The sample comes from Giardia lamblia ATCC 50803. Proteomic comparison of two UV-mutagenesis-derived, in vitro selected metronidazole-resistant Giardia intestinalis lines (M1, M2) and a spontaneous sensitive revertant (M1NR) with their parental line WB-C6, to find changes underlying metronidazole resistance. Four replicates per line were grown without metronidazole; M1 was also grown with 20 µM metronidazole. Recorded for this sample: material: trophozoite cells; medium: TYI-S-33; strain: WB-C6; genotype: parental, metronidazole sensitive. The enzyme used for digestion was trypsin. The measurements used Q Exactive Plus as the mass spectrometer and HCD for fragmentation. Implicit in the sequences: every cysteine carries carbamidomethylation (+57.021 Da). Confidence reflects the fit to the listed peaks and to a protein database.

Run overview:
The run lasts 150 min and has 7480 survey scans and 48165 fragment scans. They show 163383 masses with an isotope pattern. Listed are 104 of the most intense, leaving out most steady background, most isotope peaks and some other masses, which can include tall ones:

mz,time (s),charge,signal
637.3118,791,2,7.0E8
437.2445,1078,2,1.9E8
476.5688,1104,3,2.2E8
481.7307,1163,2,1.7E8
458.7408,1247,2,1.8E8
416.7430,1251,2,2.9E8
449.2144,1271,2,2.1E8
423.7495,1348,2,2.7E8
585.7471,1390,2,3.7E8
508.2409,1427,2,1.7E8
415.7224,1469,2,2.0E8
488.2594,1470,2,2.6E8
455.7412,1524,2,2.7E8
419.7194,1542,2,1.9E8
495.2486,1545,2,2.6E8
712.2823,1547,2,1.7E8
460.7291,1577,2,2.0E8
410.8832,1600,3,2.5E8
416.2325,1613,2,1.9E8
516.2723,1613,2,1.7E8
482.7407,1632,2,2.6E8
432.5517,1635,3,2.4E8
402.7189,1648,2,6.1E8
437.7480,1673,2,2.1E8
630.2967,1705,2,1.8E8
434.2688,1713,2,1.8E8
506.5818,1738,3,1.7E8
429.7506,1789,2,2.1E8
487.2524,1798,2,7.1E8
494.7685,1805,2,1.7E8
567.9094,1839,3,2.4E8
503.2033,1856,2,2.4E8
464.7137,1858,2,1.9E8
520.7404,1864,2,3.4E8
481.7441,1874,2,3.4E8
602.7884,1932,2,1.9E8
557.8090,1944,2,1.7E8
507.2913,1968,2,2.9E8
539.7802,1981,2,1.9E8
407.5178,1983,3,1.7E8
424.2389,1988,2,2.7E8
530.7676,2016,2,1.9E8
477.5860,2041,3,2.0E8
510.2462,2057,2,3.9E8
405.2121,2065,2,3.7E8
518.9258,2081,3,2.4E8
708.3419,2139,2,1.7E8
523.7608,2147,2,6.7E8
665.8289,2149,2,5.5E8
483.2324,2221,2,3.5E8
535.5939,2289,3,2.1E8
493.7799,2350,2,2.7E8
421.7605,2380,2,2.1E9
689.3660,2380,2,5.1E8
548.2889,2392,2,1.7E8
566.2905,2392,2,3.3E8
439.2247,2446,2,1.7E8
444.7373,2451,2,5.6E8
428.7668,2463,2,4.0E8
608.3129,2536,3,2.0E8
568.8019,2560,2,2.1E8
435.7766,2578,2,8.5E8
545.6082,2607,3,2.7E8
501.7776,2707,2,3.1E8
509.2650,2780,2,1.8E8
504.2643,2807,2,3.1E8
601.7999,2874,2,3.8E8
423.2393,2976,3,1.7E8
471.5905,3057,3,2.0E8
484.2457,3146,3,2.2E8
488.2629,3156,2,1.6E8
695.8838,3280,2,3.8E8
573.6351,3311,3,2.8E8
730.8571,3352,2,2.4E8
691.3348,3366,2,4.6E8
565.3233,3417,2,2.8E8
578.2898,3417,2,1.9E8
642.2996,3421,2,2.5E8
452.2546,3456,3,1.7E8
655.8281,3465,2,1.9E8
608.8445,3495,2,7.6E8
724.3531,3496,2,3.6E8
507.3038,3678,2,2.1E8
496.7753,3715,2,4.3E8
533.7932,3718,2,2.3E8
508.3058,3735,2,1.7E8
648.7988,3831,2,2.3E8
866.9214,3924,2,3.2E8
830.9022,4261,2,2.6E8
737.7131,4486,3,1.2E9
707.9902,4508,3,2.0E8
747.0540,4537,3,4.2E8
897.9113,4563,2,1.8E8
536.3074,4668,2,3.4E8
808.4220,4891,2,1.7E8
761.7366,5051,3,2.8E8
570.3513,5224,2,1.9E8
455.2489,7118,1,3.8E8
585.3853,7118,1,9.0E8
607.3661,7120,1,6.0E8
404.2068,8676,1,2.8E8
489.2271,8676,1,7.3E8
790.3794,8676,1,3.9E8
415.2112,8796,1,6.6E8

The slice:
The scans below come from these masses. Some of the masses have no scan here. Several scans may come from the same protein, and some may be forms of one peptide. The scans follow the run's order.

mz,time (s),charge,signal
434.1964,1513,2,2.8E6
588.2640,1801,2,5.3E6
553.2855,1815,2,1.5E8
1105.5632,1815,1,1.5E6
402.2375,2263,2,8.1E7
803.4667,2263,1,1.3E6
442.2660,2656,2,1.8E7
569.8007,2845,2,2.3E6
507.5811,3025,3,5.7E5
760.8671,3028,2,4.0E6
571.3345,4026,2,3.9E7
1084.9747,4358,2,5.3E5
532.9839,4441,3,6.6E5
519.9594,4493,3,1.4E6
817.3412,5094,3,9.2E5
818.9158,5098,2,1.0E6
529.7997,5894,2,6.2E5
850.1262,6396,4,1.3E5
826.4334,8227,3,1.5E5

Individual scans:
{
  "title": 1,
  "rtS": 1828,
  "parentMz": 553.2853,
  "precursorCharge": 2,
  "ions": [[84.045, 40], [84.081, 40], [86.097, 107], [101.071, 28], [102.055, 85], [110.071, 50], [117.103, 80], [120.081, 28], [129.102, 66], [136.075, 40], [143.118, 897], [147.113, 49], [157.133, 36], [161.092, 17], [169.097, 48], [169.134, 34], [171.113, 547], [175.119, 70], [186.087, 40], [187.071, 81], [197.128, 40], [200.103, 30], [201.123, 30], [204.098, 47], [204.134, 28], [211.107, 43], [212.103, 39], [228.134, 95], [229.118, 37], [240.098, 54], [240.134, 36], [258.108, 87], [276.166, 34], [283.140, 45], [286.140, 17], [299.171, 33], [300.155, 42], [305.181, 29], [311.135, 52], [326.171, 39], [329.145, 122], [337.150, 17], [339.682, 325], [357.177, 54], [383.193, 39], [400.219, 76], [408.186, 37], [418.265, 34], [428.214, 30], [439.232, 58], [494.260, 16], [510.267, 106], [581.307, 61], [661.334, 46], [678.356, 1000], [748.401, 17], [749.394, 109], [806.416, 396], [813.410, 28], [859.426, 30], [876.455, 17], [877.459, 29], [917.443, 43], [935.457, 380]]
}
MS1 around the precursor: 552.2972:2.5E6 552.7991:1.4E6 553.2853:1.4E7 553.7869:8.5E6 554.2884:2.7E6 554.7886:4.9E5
Likeliest peptide: AVEGAPAAYTR (almost certain, 99%)
Protein: Arginine deiminase (GL50803_00112103, E2RU36)
What each peak is: 175.119 -> y1; 276.166 -> y2; 439.232 -> y3; 510.267 -> y4; 581.307 -> y5; 678.356 -> y6; 339.682 -> y6²⁺; 749.394 -> y7; 806.416 -> y8; 935.457 -> y9; 171.113 -> b2; 300.155 -> b3; 357.177 -> b4; 428.214 -> b5; 661.334 -> y6-NH3; 917.443 -> y9-H2O; 143.118 -> a2; 400.219 -> a5; 169.097 -> AP internal; 187.071 -> EG internal; 201.123 -> VE-CO internal; 211.107 -> VE-H2O internal; 229.118 -> VE internal; 240.098 -> EGA-H2O internal; 240.134 -> APA internal; 258.108 -> EGA internal; 286.140 -> VEG internal; 84.045 -> immonium E-H2O; 102.055 -> immonium E; 136.075 -> immonium Y

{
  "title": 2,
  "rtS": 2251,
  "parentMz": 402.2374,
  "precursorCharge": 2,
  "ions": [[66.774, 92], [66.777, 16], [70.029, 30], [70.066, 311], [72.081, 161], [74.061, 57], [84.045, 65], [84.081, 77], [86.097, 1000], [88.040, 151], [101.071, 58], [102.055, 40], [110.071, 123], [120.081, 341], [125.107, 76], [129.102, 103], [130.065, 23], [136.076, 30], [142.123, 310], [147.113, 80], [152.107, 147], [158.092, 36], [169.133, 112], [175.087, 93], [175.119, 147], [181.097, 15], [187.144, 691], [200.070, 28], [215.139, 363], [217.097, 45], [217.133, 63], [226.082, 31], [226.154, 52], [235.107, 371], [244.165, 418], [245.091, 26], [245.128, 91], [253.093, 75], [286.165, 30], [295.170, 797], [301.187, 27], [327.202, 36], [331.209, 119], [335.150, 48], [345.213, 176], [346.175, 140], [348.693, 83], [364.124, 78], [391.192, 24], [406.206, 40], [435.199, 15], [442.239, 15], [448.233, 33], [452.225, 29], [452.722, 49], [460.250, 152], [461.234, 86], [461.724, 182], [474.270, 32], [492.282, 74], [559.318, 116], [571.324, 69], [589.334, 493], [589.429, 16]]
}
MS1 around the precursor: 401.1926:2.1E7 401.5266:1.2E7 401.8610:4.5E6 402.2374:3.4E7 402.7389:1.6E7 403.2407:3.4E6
Likeliest peptide: LTPFTPK (almost certain, 98%)
Protein: Arginine deiminase (GL50803_00112103, E2RU36)
What each peak is: 147.113 -> y1; 244.165 -> y2; 345.213 -> y3; 492.282 -> y4; 589.334 -> y5; 295.170 -> y5²⁺; 215.139 -> b2; 129.102 -> y1-H2O; 226.154 -> y2-H2O; 327.202 -> y3-H2O; 474.270 -> y4-H2O; 571.324 -> y5-H2O; 286.165 -> y5-H2O²⁺; 187.144 -> a2; 217.133 -> PF-CO internal; 245.128 -> PF internal; 346.175 -> TPF internal; 70.066 -> immonium P; 74.061 -> immonium T; 84.081 -> immonium K-NH3; 86.097 -> immonium L/I; 120.081 -> immonium F

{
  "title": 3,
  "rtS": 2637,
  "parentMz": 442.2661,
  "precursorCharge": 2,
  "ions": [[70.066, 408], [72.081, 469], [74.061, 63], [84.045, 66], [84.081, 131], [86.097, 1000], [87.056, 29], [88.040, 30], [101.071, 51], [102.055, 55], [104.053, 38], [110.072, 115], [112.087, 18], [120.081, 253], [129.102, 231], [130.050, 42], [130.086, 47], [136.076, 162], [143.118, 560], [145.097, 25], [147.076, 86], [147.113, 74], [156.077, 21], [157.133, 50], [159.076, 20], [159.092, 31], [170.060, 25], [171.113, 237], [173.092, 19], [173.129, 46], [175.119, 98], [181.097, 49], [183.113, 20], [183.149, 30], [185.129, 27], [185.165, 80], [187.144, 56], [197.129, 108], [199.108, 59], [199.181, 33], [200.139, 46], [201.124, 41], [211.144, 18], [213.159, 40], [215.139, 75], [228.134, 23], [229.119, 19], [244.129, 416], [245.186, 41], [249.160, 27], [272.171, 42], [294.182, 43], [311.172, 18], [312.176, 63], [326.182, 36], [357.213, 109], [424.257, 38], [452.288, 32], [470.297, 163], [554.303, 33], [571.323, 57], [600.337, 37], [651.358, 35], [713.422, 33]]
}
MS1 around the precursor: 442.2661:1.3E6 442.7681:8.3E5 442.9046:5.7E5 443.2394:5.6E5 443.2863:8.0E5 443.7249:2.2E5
Likeliest peptide: AVLDKIPQ (highly likely, 90%)
Protein: Arginine deiminase (GL50803_00112103, E2RU36)
What each peak is: 147.076 -> y1; 244.129 -> y2; 357.213 -> y3; 600.337 -> y5; 713.422 -> y6; 171.113 -> b2; 130.050 -> y1-NH3; 143.118 -> a2; 183.149 -> IP-CO internal; 185.165 -> VL-CO internal; 201.124 -> LD-CO internal; 211.144 -> IP internal; 213.159 -> VL internal; 229.119 -> LD internal; 470.297 -> LDKI internal; 70.066 -> immonium P; 72.081 -> immonium V; 84.045 -> immonium Q-NH3; 84.081 -> immonium K-NH3; 86.097 -> immonium L/I; 88.040 -> immonium D; 101.071 -> immonium Q

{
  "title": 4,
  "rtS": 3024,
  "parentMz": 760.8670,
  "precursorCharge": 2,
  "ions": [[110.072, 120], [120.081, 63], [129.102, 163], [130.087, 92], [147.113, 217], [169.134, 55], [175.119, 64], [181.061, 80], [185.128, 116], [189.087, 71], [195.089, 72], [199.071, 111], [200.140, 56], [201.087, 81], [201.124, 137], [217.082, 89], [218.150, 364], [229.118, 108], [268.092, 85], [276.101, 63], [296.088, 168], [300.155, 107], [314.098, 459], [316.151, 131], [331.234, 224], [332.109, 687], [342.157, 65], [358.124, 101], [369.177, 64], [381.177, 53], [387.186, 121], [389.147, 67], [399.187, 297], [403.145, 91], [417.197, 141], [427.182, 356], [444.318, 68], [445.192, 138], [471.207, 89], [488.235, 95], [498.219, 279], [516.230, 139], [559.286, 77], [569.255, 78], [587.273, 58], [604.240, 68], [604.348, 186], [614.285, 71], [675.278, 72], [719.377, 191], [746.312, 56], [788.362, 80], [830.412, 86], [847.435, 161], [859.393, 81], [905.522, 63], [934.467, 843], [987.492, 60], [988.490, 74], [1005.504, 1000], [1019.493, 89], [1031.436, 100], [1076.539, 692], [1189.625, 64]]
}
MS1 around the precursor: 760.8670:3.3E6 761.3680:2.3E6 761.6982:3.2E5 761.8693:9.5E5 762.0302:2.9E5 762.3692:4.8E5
Likeliest peptide: ESDLAASQDCIIAK (almost certain, 99%)
Protein: PPPDE putative peptidase domain-containing protein (GL50803_0024425, A0A644F9E9)
What each peak is: 147.113 -> y1; 218.150 -> y2; 331.234 -> y3; 444.318 -> y4; 604.348 -> y5; 719.377 -> y6; 847.435 -> y7; 934.467 -> y8; 1005.504 -> y9; 1076.539 -> y10; 1189.625 -> y11; 217.082 -> b2; 332.109 -> b3; 445.192 -> b4; 516.230 -> b5; 587.273 -> b6; 129.102 -> y1-H2O; 130.087 -> y1-NH3; 200.140 -> y2-H2O; 201.124 -> y2-NH3; 830.412 -> y7-NH3; 987.492 -> y9-H2O; 199.071 -> b2-H2O; 314.098 -> b3-H2O; 427.182 -> b4-H2O; 498.219 -> b5-H2O; 569.255 -> b6-H2O; 189.087 -> a2; 417.197 -> a4; 488.235 -> a5; 185.128 -> LA internal; 229.118 -> DL internal; 300.155 -> DLA internal; 316.151 -> SDL internal; 387.186 -> SDLA internal; 389.147 -> DCI internal; 988.490 -> y9-H2O iso1

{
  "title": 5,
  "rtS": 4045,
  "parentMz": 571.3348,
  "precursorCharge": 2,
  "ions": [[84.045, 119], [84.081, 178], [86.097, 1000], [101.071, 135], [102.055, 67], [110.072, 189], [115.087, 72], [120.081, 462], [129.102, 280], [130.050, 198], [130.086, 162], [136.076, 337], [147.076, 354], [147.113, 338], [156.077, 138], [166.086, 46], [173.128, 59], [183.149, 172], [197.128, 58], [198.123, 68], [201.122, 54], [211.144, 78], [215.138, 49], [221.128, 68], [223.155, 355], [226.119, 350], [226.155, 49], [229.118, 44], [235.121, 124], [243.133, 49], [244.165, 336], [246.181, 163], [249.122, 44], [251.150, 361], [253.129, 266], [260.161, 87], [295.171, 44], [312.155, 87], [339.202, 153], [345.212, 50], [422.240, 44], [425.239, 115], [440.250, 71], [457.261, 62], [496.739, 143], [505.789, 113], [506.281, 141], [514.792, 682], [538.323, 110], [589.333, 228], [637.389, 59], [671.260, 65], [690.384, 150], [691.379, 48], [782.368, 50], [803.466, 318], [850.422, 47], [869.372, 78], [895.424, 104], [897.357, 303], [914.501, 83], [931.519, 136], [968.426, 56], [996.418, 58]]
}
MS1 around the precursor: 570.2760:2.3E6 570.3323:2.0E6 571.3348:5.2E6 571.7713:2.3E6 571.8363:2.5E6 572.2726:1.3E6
Relative to scan 2, the neutral mass is about 338.19 Da heavier. Shared peaks include scan 2's y1, y2, y3, y5 and y5²⁺.
Likeliest peptide: IPQLTPFTPK (almost certain, 99%)
Protein: Arginine deiminase (GL50803_00112103, E2RU36)
What each peak is: 147.113 -> y1; 244.165 -> y2; 345.212 -> y3; 589.333 -> y5; 295.171 -> y5²⁺; 690.384 -> y6; 803.466 -> y7; 931.519 -> y8; 514.792 -> y9²⁺; 211.144 -> b2; 339.202 -> b3; 129.102 -> y1-H2O; 130.086 -> y1-NH3; 226.155 -> y2-H2O; 914.501 -> y8-NH3; 457.261 -> y8-H2O²⁺; 505.789 -> y9-H2O²⁺; 506.281 -> y9-NH3²⁺; 183.149 -> a2; 197.128 -> LT-H2O internal; 198.123 -> PQ-CO internal; 215.138 -> LT internal; 221.128 -> FT-CO internal; 226.119 -> PQ internal; 249.122 -> FT internal; 440.250 -> PQLT internal; 84.045 -> immonium Q-NH3; 84.081 -> immonium K-NH3; 86.097 -> immonium L/I; 101.071 -> immonium Q; 120.081 -> immonium F

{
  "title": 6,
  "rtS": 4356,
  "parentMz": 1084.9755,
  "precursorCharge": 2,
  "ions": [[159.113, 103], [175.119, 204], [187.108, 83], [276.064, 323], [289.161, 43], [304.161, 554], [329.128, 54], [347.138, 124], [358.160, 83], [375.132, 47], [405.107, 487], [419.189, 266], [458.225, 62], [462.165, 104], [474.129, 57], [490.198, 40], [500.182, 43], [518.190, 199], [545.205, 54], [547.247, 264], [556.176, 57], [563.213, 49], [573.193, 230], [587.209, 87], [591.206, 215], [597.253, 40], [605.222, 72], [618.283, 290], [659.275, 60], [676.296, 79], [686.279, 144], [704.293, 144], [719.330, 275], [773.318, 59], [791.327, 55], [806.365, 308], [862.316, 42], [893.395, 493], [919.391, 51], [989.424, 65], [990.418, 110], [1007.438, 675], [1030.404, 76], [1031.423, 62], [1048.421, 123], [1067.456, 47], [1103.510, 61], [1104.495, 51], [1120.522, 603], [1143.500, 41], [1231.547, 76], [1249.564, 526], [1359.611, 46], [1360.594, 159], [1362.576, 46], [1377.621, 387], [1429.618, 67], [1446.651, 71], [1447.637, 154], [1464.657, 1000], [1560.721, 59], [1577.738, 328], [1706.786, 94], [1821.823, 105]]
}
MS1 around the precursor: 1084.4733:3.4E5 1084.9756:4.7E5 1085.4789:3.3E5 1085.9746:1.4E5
Likeliest peptide: SVCDELSQELNSSTAQDER via the M+1 peak (almost certain, 99%)
Protein: PPPDE putative peptidase domain-containing protein (GL50803_0024425, A0A644F9E9)
What each peak is: 175.119 -> y1; 304.161 -> y2; 419.189 -> y3; 547.247 -> y4; 618.283 -> y5; 719.330 -> y6; 806.365 -> y7; 893.395 -> y8; 1007.438 -> y9; 1120.522 -> y10; 1249.564 -> y11; 1377.621 -> y12; 1464.657 -> y13; 1577.738 -> y14; 1706.786 -> y15; 1821.823 -> y16; 187.108 -> b2; 347.138 -> b3; 462.165 -> b4; 591.206 -> b5; 704.293 -> b6; 791.327 -> b7; 1048.421 -> b9; 1362.576 -> b12; 989.424 -> y9-H2O; 990.418 -> y9-NH3; 1231.547 -> y11-H2O; 1359.611 -> y12-H2O; 1360.594 -> y12-NH3; 1446.651 -> y13-H2O; 1447.637 -> y13-NH3; 1560.721 -> y14-NH3; 329.128 -> b3-H2O; 573.193 -> b5-H2O; 686.279 -> b6-H2O; 773.318 -> b7-H2O; 1143.500 -> b10-H2O; 159.113 -> a2; 563.213 -> a5; 676.296 -> a6; 276.064 -> CD internal; 358.160 -> DEL internal; 375.132 -> VCD internal; 405.107 -> CDE internal; 458.225 -> ELSQ internal; 518.190 -> CDEL internal

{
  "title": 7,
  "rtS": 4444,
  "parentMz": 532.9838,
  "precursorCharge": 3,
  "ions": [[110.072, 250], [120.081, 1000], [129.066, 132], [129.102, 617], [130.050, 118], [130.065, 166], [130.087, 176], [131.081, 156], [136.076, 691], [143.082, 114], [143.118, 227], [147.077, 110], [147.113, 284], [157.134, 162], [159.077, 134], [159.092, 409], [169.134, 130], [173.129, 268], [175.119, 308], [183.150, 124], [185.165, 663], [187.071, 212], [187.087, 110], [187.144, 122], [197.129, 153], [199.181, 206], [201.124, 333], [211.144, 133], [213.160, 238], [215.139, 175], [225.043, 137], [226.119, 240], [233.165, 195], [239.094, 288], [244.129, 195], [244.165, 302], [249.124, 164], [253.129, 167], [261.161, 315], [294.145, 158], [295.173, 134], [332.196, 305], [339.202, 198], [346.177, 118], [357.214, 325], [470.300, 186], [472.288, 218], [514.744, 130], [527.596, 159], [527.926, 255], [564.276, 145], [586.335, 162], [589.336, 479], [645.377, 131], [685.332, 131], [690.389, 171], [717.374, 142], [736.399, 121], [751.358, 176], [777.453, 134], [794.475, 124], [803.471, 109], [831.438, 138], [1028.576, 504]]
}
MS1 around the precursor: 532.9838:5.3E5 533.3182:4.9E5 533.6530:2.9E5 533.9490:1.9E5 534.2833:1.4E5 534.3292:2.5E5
Compared with scan 5, the neutral mass is about 455.27 Da heavier. Recurring here: scan 5's y1, y2, y5, y5²⁺, y6 and y7. Moved by the same mass: that scan's b3 to 794.475 (b7 here).
Likeliest peptide: VLDKIPQLTPFTPK (almost certain, 99%)
Protein: Arginine deiminase (GL50803_00112103, E2RU36)
What each peak is: 147.113 -> y1; 244.165 -> y2; 589.336 -> y5; 295.173 -> y5²⁺; 690.389 -> y6; 803.471 -> y7; 1028.576 -> y9; 213.160 -> b2; 794.475 -> b7; 129.102 -> y1-H2O; 130.087 -> y1-NH3; 777.453 -> b7-NH3; 185.165 -> a2; 339.202 -> IPQ internal; 346.177 -> TPF internal; 357.214 -> LDK internal; 470.300 -> LDKI internal; 120.081 -> immonium F

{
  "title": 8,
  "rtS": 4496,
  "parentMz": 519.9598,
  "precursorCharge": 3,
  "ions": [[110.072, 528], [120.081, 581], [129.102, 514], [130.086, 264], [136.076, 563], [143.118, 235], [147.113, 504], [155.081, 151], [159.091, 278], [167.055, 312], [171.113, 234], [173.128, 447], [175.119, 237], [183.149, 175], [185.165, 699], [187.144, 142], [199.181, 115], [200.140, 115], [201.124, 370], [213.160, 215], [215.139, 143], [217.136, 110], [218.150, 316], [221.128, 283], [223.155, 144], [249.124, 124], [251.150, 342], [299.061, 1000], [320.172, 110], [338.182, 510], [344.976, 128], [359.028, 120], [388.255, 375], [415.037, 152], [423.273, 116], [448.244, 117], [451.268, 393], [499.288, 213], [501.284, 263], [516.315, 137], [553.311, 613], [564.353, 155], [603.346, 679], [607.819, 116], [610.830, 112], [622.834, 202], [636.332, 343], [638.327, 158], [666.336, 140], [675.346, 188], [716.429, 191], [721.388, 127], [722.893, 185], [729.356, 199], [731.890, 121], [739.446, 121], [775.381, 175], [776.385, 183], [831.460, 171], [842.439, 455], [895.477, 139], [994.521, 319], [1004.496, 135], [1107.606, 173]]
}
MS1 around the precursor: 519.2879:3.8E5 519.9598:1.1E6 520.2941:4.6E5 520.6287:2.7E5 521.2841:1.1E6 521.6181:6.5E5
Likeliest peptide: ISLHIYDLSQGIAK (almost certain, 99%)
Protein: PPPDE putative peptidase domain-containing protein (GL50803_0024425, A0A644F9E9)
What each peak is: 147.113 -> y1; 218.150 -> y2; 388.255 -> y4; 516.315 -> y5; 603.346 -> y6; 716.429 -> y7; 831.460 -> y8; 994.521 -> y9; 1107.606 -> y10; 622.834 -> y11²⁺; 722.893 -> y13²⁺; 201.124 -> b2; 451.268 -> b4; 564.353 -> b5; 842.439 -> b7; 129.102 -> y1-H2O; 130.086 -> y1-NH3; 200.140 -> y2-H2O; 499.288 -> y5-NH3; 173.128 -> a2; 423.273 -> a4; 320.172 -> SLH-H2O internal; 338.182 -> SLH internal; 110.072 -> immonium H; 136.076 -> immonium Y

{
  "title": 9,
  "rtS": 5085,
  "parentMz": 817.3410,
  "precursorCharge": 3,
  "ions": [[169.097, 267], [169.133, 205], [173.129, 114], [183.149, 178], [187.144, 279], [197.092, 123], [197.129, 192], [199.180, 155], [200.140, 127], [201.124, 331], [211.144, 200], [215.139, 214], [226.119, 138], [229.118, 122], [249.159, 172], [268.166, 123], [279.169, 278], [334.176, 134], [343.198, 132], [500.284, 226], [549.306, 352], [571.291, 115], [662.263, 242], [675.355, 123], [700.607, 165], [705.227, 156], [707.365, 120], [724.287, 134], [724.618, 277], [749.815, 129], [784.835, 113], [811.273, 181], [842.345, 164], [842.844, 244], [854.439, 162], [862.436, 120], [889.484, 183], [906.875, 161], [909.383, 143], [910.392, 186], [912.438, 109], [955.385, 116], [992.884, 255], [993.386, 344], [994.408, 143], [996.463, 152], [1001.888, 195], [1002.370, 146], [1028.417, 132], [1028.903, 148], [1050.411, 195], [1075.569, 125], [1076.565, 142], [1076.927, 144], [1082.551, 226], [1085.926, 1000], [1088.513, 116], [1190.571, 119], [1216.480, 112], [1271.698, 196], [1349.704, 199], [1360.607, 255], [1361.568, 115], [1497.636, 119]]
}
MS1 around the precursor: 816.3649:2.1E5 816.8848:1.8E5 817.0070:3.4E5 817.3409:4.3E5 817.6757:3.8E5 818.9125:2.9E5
Likeliest peptide: APCCTDLHEYLHADEGDADLF via the M+1 peak (almost certain, 99%)
Protein: PPPDE putative peptidase domain-containing protein (GL50803_0024425, A0A644F9E9)
What each peak is: 279.169 -> y2; 169.097 -> b2; 705.227 -> b6; 955.385 -> b8; 1497.636 -> b12; 784.835 -> b13²⁺; 842.345 -> b14²⁺; 906.875 -> b15²⁺; 992.884 -> b17²⁺; 1028.417 -> b18²⁺; 1085.926 -> b19²⁺; 1076.927 -> b19-H2O²⁺; 842.844 -> b14²⁺ iso1; 993.386 -> b17²⁺ iso1

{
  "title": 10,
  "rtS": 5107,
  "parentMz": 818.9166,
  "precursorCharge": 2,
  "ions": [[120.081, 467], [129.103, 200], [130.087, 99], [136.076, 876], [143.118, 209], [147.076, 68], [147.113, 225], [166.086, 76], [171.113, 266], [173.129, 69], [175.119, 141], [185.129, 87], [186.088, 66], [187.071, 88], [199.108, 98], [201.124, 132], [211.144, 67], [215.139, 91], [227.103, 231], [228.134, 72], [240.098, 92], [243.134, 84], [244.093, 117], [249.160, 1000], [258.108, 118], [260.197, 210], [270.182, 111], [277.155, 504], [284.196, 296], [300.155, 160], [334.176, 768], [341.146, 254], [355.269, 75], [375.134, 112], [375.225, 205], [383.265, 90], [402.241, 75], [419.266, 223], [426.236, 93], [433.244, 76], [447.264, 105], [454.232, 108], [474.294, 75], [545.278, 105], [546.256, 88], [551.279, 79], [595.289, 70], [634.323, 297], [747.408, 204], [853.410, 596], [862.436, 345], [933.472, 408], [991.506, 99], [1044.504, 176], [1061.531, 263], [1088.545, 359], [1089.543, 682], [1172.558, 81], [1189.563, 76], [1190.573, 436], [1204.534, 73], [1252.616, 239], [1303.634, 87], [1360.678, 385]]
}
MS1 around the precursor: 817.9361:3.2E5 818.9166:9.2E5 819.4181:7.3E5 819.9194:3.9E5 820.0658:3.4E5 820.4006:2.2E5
Likeliest peptide: YLGLEQADICVDIK (almost certain, 99%)
Protein: Arginine deiminase (GL50803_00112103, E2RU36)
What each peak is: 147.113 -> y1; 260.197 -> y2; 375.225 -> y3; 474.294 -> y4; 634.323 -> y5; 747.408 -> y6; 862.436 -> y7; 933.472 -> y8; 1061.531 -> y9; 1190.573 -> y10; 1360.678 -> y12; 277.155 -> b2; 334.176 -> b3; 447.264 -> b4; 129.103 -> y1-H2O; 130.087 -> y1-NH3; 1044.504 -> y9-NH3; 1172.558 -> y10-H2O; 249.160 -> a2; 419.266 -> a4; 143.118 -> LG-CO internal; 171.113 -> LG internal; 187.071 -> AD internal; 215.139 -> LE-CO internal; 240.098 -> EQ-H2O internal; 243.134 -> LE internal; 258.108 -> EQ internal; 284.196 -> LGL internal; 300.155 -> GLE internal; 375.134 -> CVD internal; 136.076 -> immonium Y

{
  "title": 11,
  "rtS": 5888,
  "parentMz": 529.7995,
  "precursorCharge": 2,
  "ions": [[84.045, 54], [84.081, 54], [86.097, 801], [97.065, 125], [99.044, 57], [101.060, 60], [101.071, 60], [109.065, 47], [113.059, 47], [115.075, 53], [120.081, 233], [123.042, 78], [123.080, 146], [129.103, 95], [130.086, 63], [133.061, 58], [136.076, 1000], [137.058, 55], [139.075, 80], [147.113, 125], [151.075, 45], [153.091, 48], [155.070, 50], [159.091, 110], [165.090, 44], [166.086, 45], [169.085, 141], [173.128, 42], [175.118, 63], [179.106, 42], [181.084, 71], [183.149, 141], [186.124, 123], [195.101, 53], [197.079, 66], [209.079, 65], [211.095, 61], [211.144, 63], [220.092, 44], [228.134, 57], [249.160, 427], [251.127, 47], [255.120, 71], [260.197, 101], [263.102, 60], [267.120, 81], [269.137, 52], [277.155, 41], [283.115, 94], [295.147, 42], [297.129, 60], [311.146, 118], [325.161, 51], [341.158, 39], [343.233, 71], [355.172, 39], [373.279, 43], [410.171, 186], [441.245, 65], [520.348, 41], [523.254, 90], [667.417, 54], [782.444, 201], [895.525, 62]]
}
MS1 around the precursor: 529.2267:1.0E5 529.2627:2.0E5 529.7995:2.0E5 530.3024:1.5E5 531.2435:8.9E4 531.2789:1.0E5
Likeliest peptide: YLDFFIIK (almost certain, 99%)
Protein: PPPDE putative peptidase domain-containing protein (GL50803_0024425, A0A644F9E9)
What each peak is: 147.113 -> y1; 260.197 -> y2; 373.279 -> y3; 520.348 -> y4; 667.417 -> y5; 782.444 -> y6; 895.525 -> y7; 277.155 -> b2; 129.103 -> y1-H2O; 130.086 -> y1-NH3; 249.160 -> a2; 263.102 -> DF internal; 410.171 -> DFF internal; 523.254 -> LDFF internal; 84.081 -> immonium K-NH3; 86.097 -> immonium L/I; 120.081 -> immonium F; 136.076 -> immonium Y

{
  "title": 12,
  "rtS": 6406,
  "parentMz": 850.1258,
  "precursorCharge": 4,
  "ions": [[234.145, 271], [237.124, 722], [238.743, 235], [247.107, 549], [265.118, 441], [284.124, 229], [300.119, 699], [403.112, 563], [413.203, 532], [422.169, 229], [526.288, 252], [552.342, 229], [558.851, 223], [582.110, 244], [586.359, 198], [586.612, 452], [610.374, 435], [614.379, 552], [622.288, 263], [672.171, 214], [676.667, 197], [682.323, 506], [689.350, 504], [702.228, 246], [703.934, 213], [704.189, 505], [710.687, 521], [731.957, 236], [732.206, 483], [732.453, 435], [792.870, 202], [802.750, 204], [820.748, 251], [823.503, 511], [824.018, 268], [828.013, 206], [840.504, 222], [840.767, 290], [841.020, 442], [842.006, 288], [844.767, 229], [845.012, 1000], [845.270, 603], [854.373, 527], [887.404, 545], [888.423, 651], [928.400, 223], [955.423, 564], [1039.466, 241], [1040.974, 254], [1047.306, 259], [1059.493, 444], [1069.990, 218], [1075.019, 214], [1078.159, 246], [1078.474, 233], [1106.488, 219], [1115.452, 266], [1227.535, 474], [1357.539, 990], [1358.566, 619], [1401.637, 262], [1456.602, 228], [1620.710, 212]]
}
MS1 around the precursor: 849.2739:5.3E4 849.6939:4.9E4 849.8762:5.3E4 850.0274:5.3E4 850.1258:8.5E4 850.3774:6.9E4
Likeliest peptide: YTESAYNLIEHNCNHFSDEFLQFLCDK via the M+3 peak (less likely, 35%) / YTESAYNLIEHNCN(+0.98)HFSDEFLQFLCDK via the M+2 peak (less likely, 10%) / YTESAYNLIEHN(+0.98)CNHFSDEFLQFLCDK via the M+2 peak (less likely, 10%)
The 1 Da shift has two readings: isotope or deamidation.
Protein: PPPDE putative peptidase domain-containing protein (GL50803_0024425, A0A644F9E9), if the peptide is right
What each peak is, assuming the first: 422.169 -> y3; 682.323 -> y5; 1401.637 -> y11; 265.118 -> b2; 247.107 -> b2-H2O; 237.124 -> a2

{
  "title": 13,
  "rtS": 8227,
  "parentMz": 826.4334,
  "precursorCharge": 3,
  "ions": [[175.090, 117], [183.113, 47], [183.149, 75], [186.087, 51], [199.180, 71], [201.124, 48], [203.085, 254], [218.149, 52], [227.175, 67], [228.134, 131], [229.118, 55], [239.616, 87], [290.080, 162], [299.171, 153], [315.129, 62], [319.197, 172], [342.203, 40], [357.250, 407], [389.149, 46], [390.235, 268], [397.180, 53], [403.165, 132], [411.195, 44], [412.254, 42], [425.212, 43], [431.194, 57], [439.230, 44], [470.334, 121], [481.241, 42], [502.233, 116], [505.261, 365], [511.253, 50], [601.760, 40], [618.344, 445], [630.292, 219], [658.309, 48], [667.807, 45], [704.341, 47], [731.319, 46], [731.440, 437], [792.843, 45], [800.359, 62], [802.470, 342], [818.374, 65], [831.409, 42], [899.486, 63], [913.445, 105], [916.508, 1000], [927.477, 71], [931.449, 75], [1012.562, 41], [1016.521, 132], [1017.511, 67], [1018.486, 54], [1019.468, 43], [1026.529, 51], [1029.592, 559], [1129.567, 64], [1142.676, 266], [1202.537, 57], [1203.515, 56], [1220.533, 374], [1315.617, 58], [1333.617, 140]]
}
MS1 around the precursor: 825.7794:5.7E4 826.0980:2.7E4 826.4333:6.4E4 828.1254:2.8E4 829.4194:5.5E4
Likeliest peptide: MAIDAQTSLCELLINAILDATAK via the M+2 peak (almost certain, 99%)
Protein: PPPDE putative peptidase domain-containing protein (GL50803_0024425, A0A644F9E9)
What each peak is: 218.149 -> y2; 319.197 -> y3; 390.235 -> y4; 505.261 -> y5; 618.344 -> y6; 802.470 -> y8; 916.508 -> y9; 1029.592 -> y10; 1142.676 -> y11; 203.085 -> b2; 431.194 -> b4; 502.233 -> b5; 630.292 -> b6; 818.374 -> b8; 931.449 -> b9; 1220.533 -> b11; 1333.617 -> b12; 201.124 -> y2-NH3; 899.486 -> y9-NH3; 1012.562 -> y10-NH3; 800.359 -> b8-H2O; 913.445 -> b9-H2O; 1203.515 -> b11-NH3; 1315.617 -> b12-H2O; 175.090 -> a2; 186.087 -> NA internal; 199.180 -> LL-CO internal; 227.175 -> LL internal; 228.134 -> IN internal; 229.118 -> ID internal; 290.080 -> CE internal; 299.171 -> INA internal; 315.129 -> DAQ internal; 342.203 -> ILD internal; 403.165 -> LCE internal; 412.254 -> LINA internal

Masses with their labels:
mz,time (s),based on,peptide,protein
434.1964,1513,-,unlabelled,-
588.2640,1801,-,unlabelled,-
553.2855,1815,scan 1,AVEGAPAAYTR,Arginine deiminase (E2RU36)
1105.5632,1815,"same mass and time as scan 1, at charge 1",AVEGAPAAYTR,Arginine deiminase (E2RU36)
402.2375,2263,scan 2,LTPFTPK,Arginine deiminase (E2RU36)
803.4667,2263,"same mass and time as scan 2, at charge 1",LTPFTPK,Arginine deiminase (E2RU36)
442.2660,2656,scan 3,AVLDKIPQ,Arginine deiminase (E2RU36)
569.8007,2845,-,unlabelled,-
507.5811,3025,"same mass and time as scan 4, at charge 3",ESDLAASQDCIIAK,PPPDE putative peptidase domain-containing protein (A0A644F9E9)
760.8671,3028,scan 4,ESDLAASQDCIIAK,PPPDE putative peptidase domain-containing protein (A0A644F9E9)
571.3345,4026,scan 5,IPQLTPFTPK,Arginine deiminase (E2RU36)
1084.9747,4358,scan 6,SVCDELSQELNSSTAQDER via the M+1 peak,PPPDE putative peptidase domain-containing protein (A0A644F9E9)
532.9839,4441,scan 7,VLDKIPQLTPFTPK,Arginine deiminase (E2RU36)
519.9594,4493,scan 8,ISLHIYDLSQGIAK,PPPDE putative peptidase domain-containing protein (A0A644F9E9)
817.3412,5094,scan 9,APCCTDLHEYLHADEGDADLF via the M+1 peak,PPPDE putative peptidase domain-containing protein (A0A644F9E9)
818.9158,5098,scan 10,YLGLEQADICVDIK,Arginine deiminase (E2RU36)
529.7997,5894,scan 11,YLDFFIIK,PPPDE putative peptidase domain-containing protein (A0A644F9E9)
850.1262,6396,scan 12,YTESAYNLIEHNCNHFSDEFLQFLCDK via the M+3 peak (only a guess),"PPPDE putative peptidase domain-containing protein (A0A644F9E9), if the peptide is right"
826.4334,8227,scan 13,MAIDAQTSLCELLINAILDATAK via the M+2 peak,PPPDE putative peptidase domain-containing protein (A0A644F9E9)

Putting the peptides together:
- Scans 1, 2, 3, 5, 7 and 10: 6 peptides of Arginine deiminase (GL50803_00112103, E2RU36). These scans cover residues 541-580 of its 580 residues.
- Scans 4, 6, 8, 9, 11 and 13: 6 peptides of PPPDE putative peptidase domain-containing protein (GL50803_0024425, A0A644F9E9). These scans cover residues 3-16, 183-196, 235-253, 322-329, 357-379 and 435-455 of its 455 residues. Scan 12 may belong here too.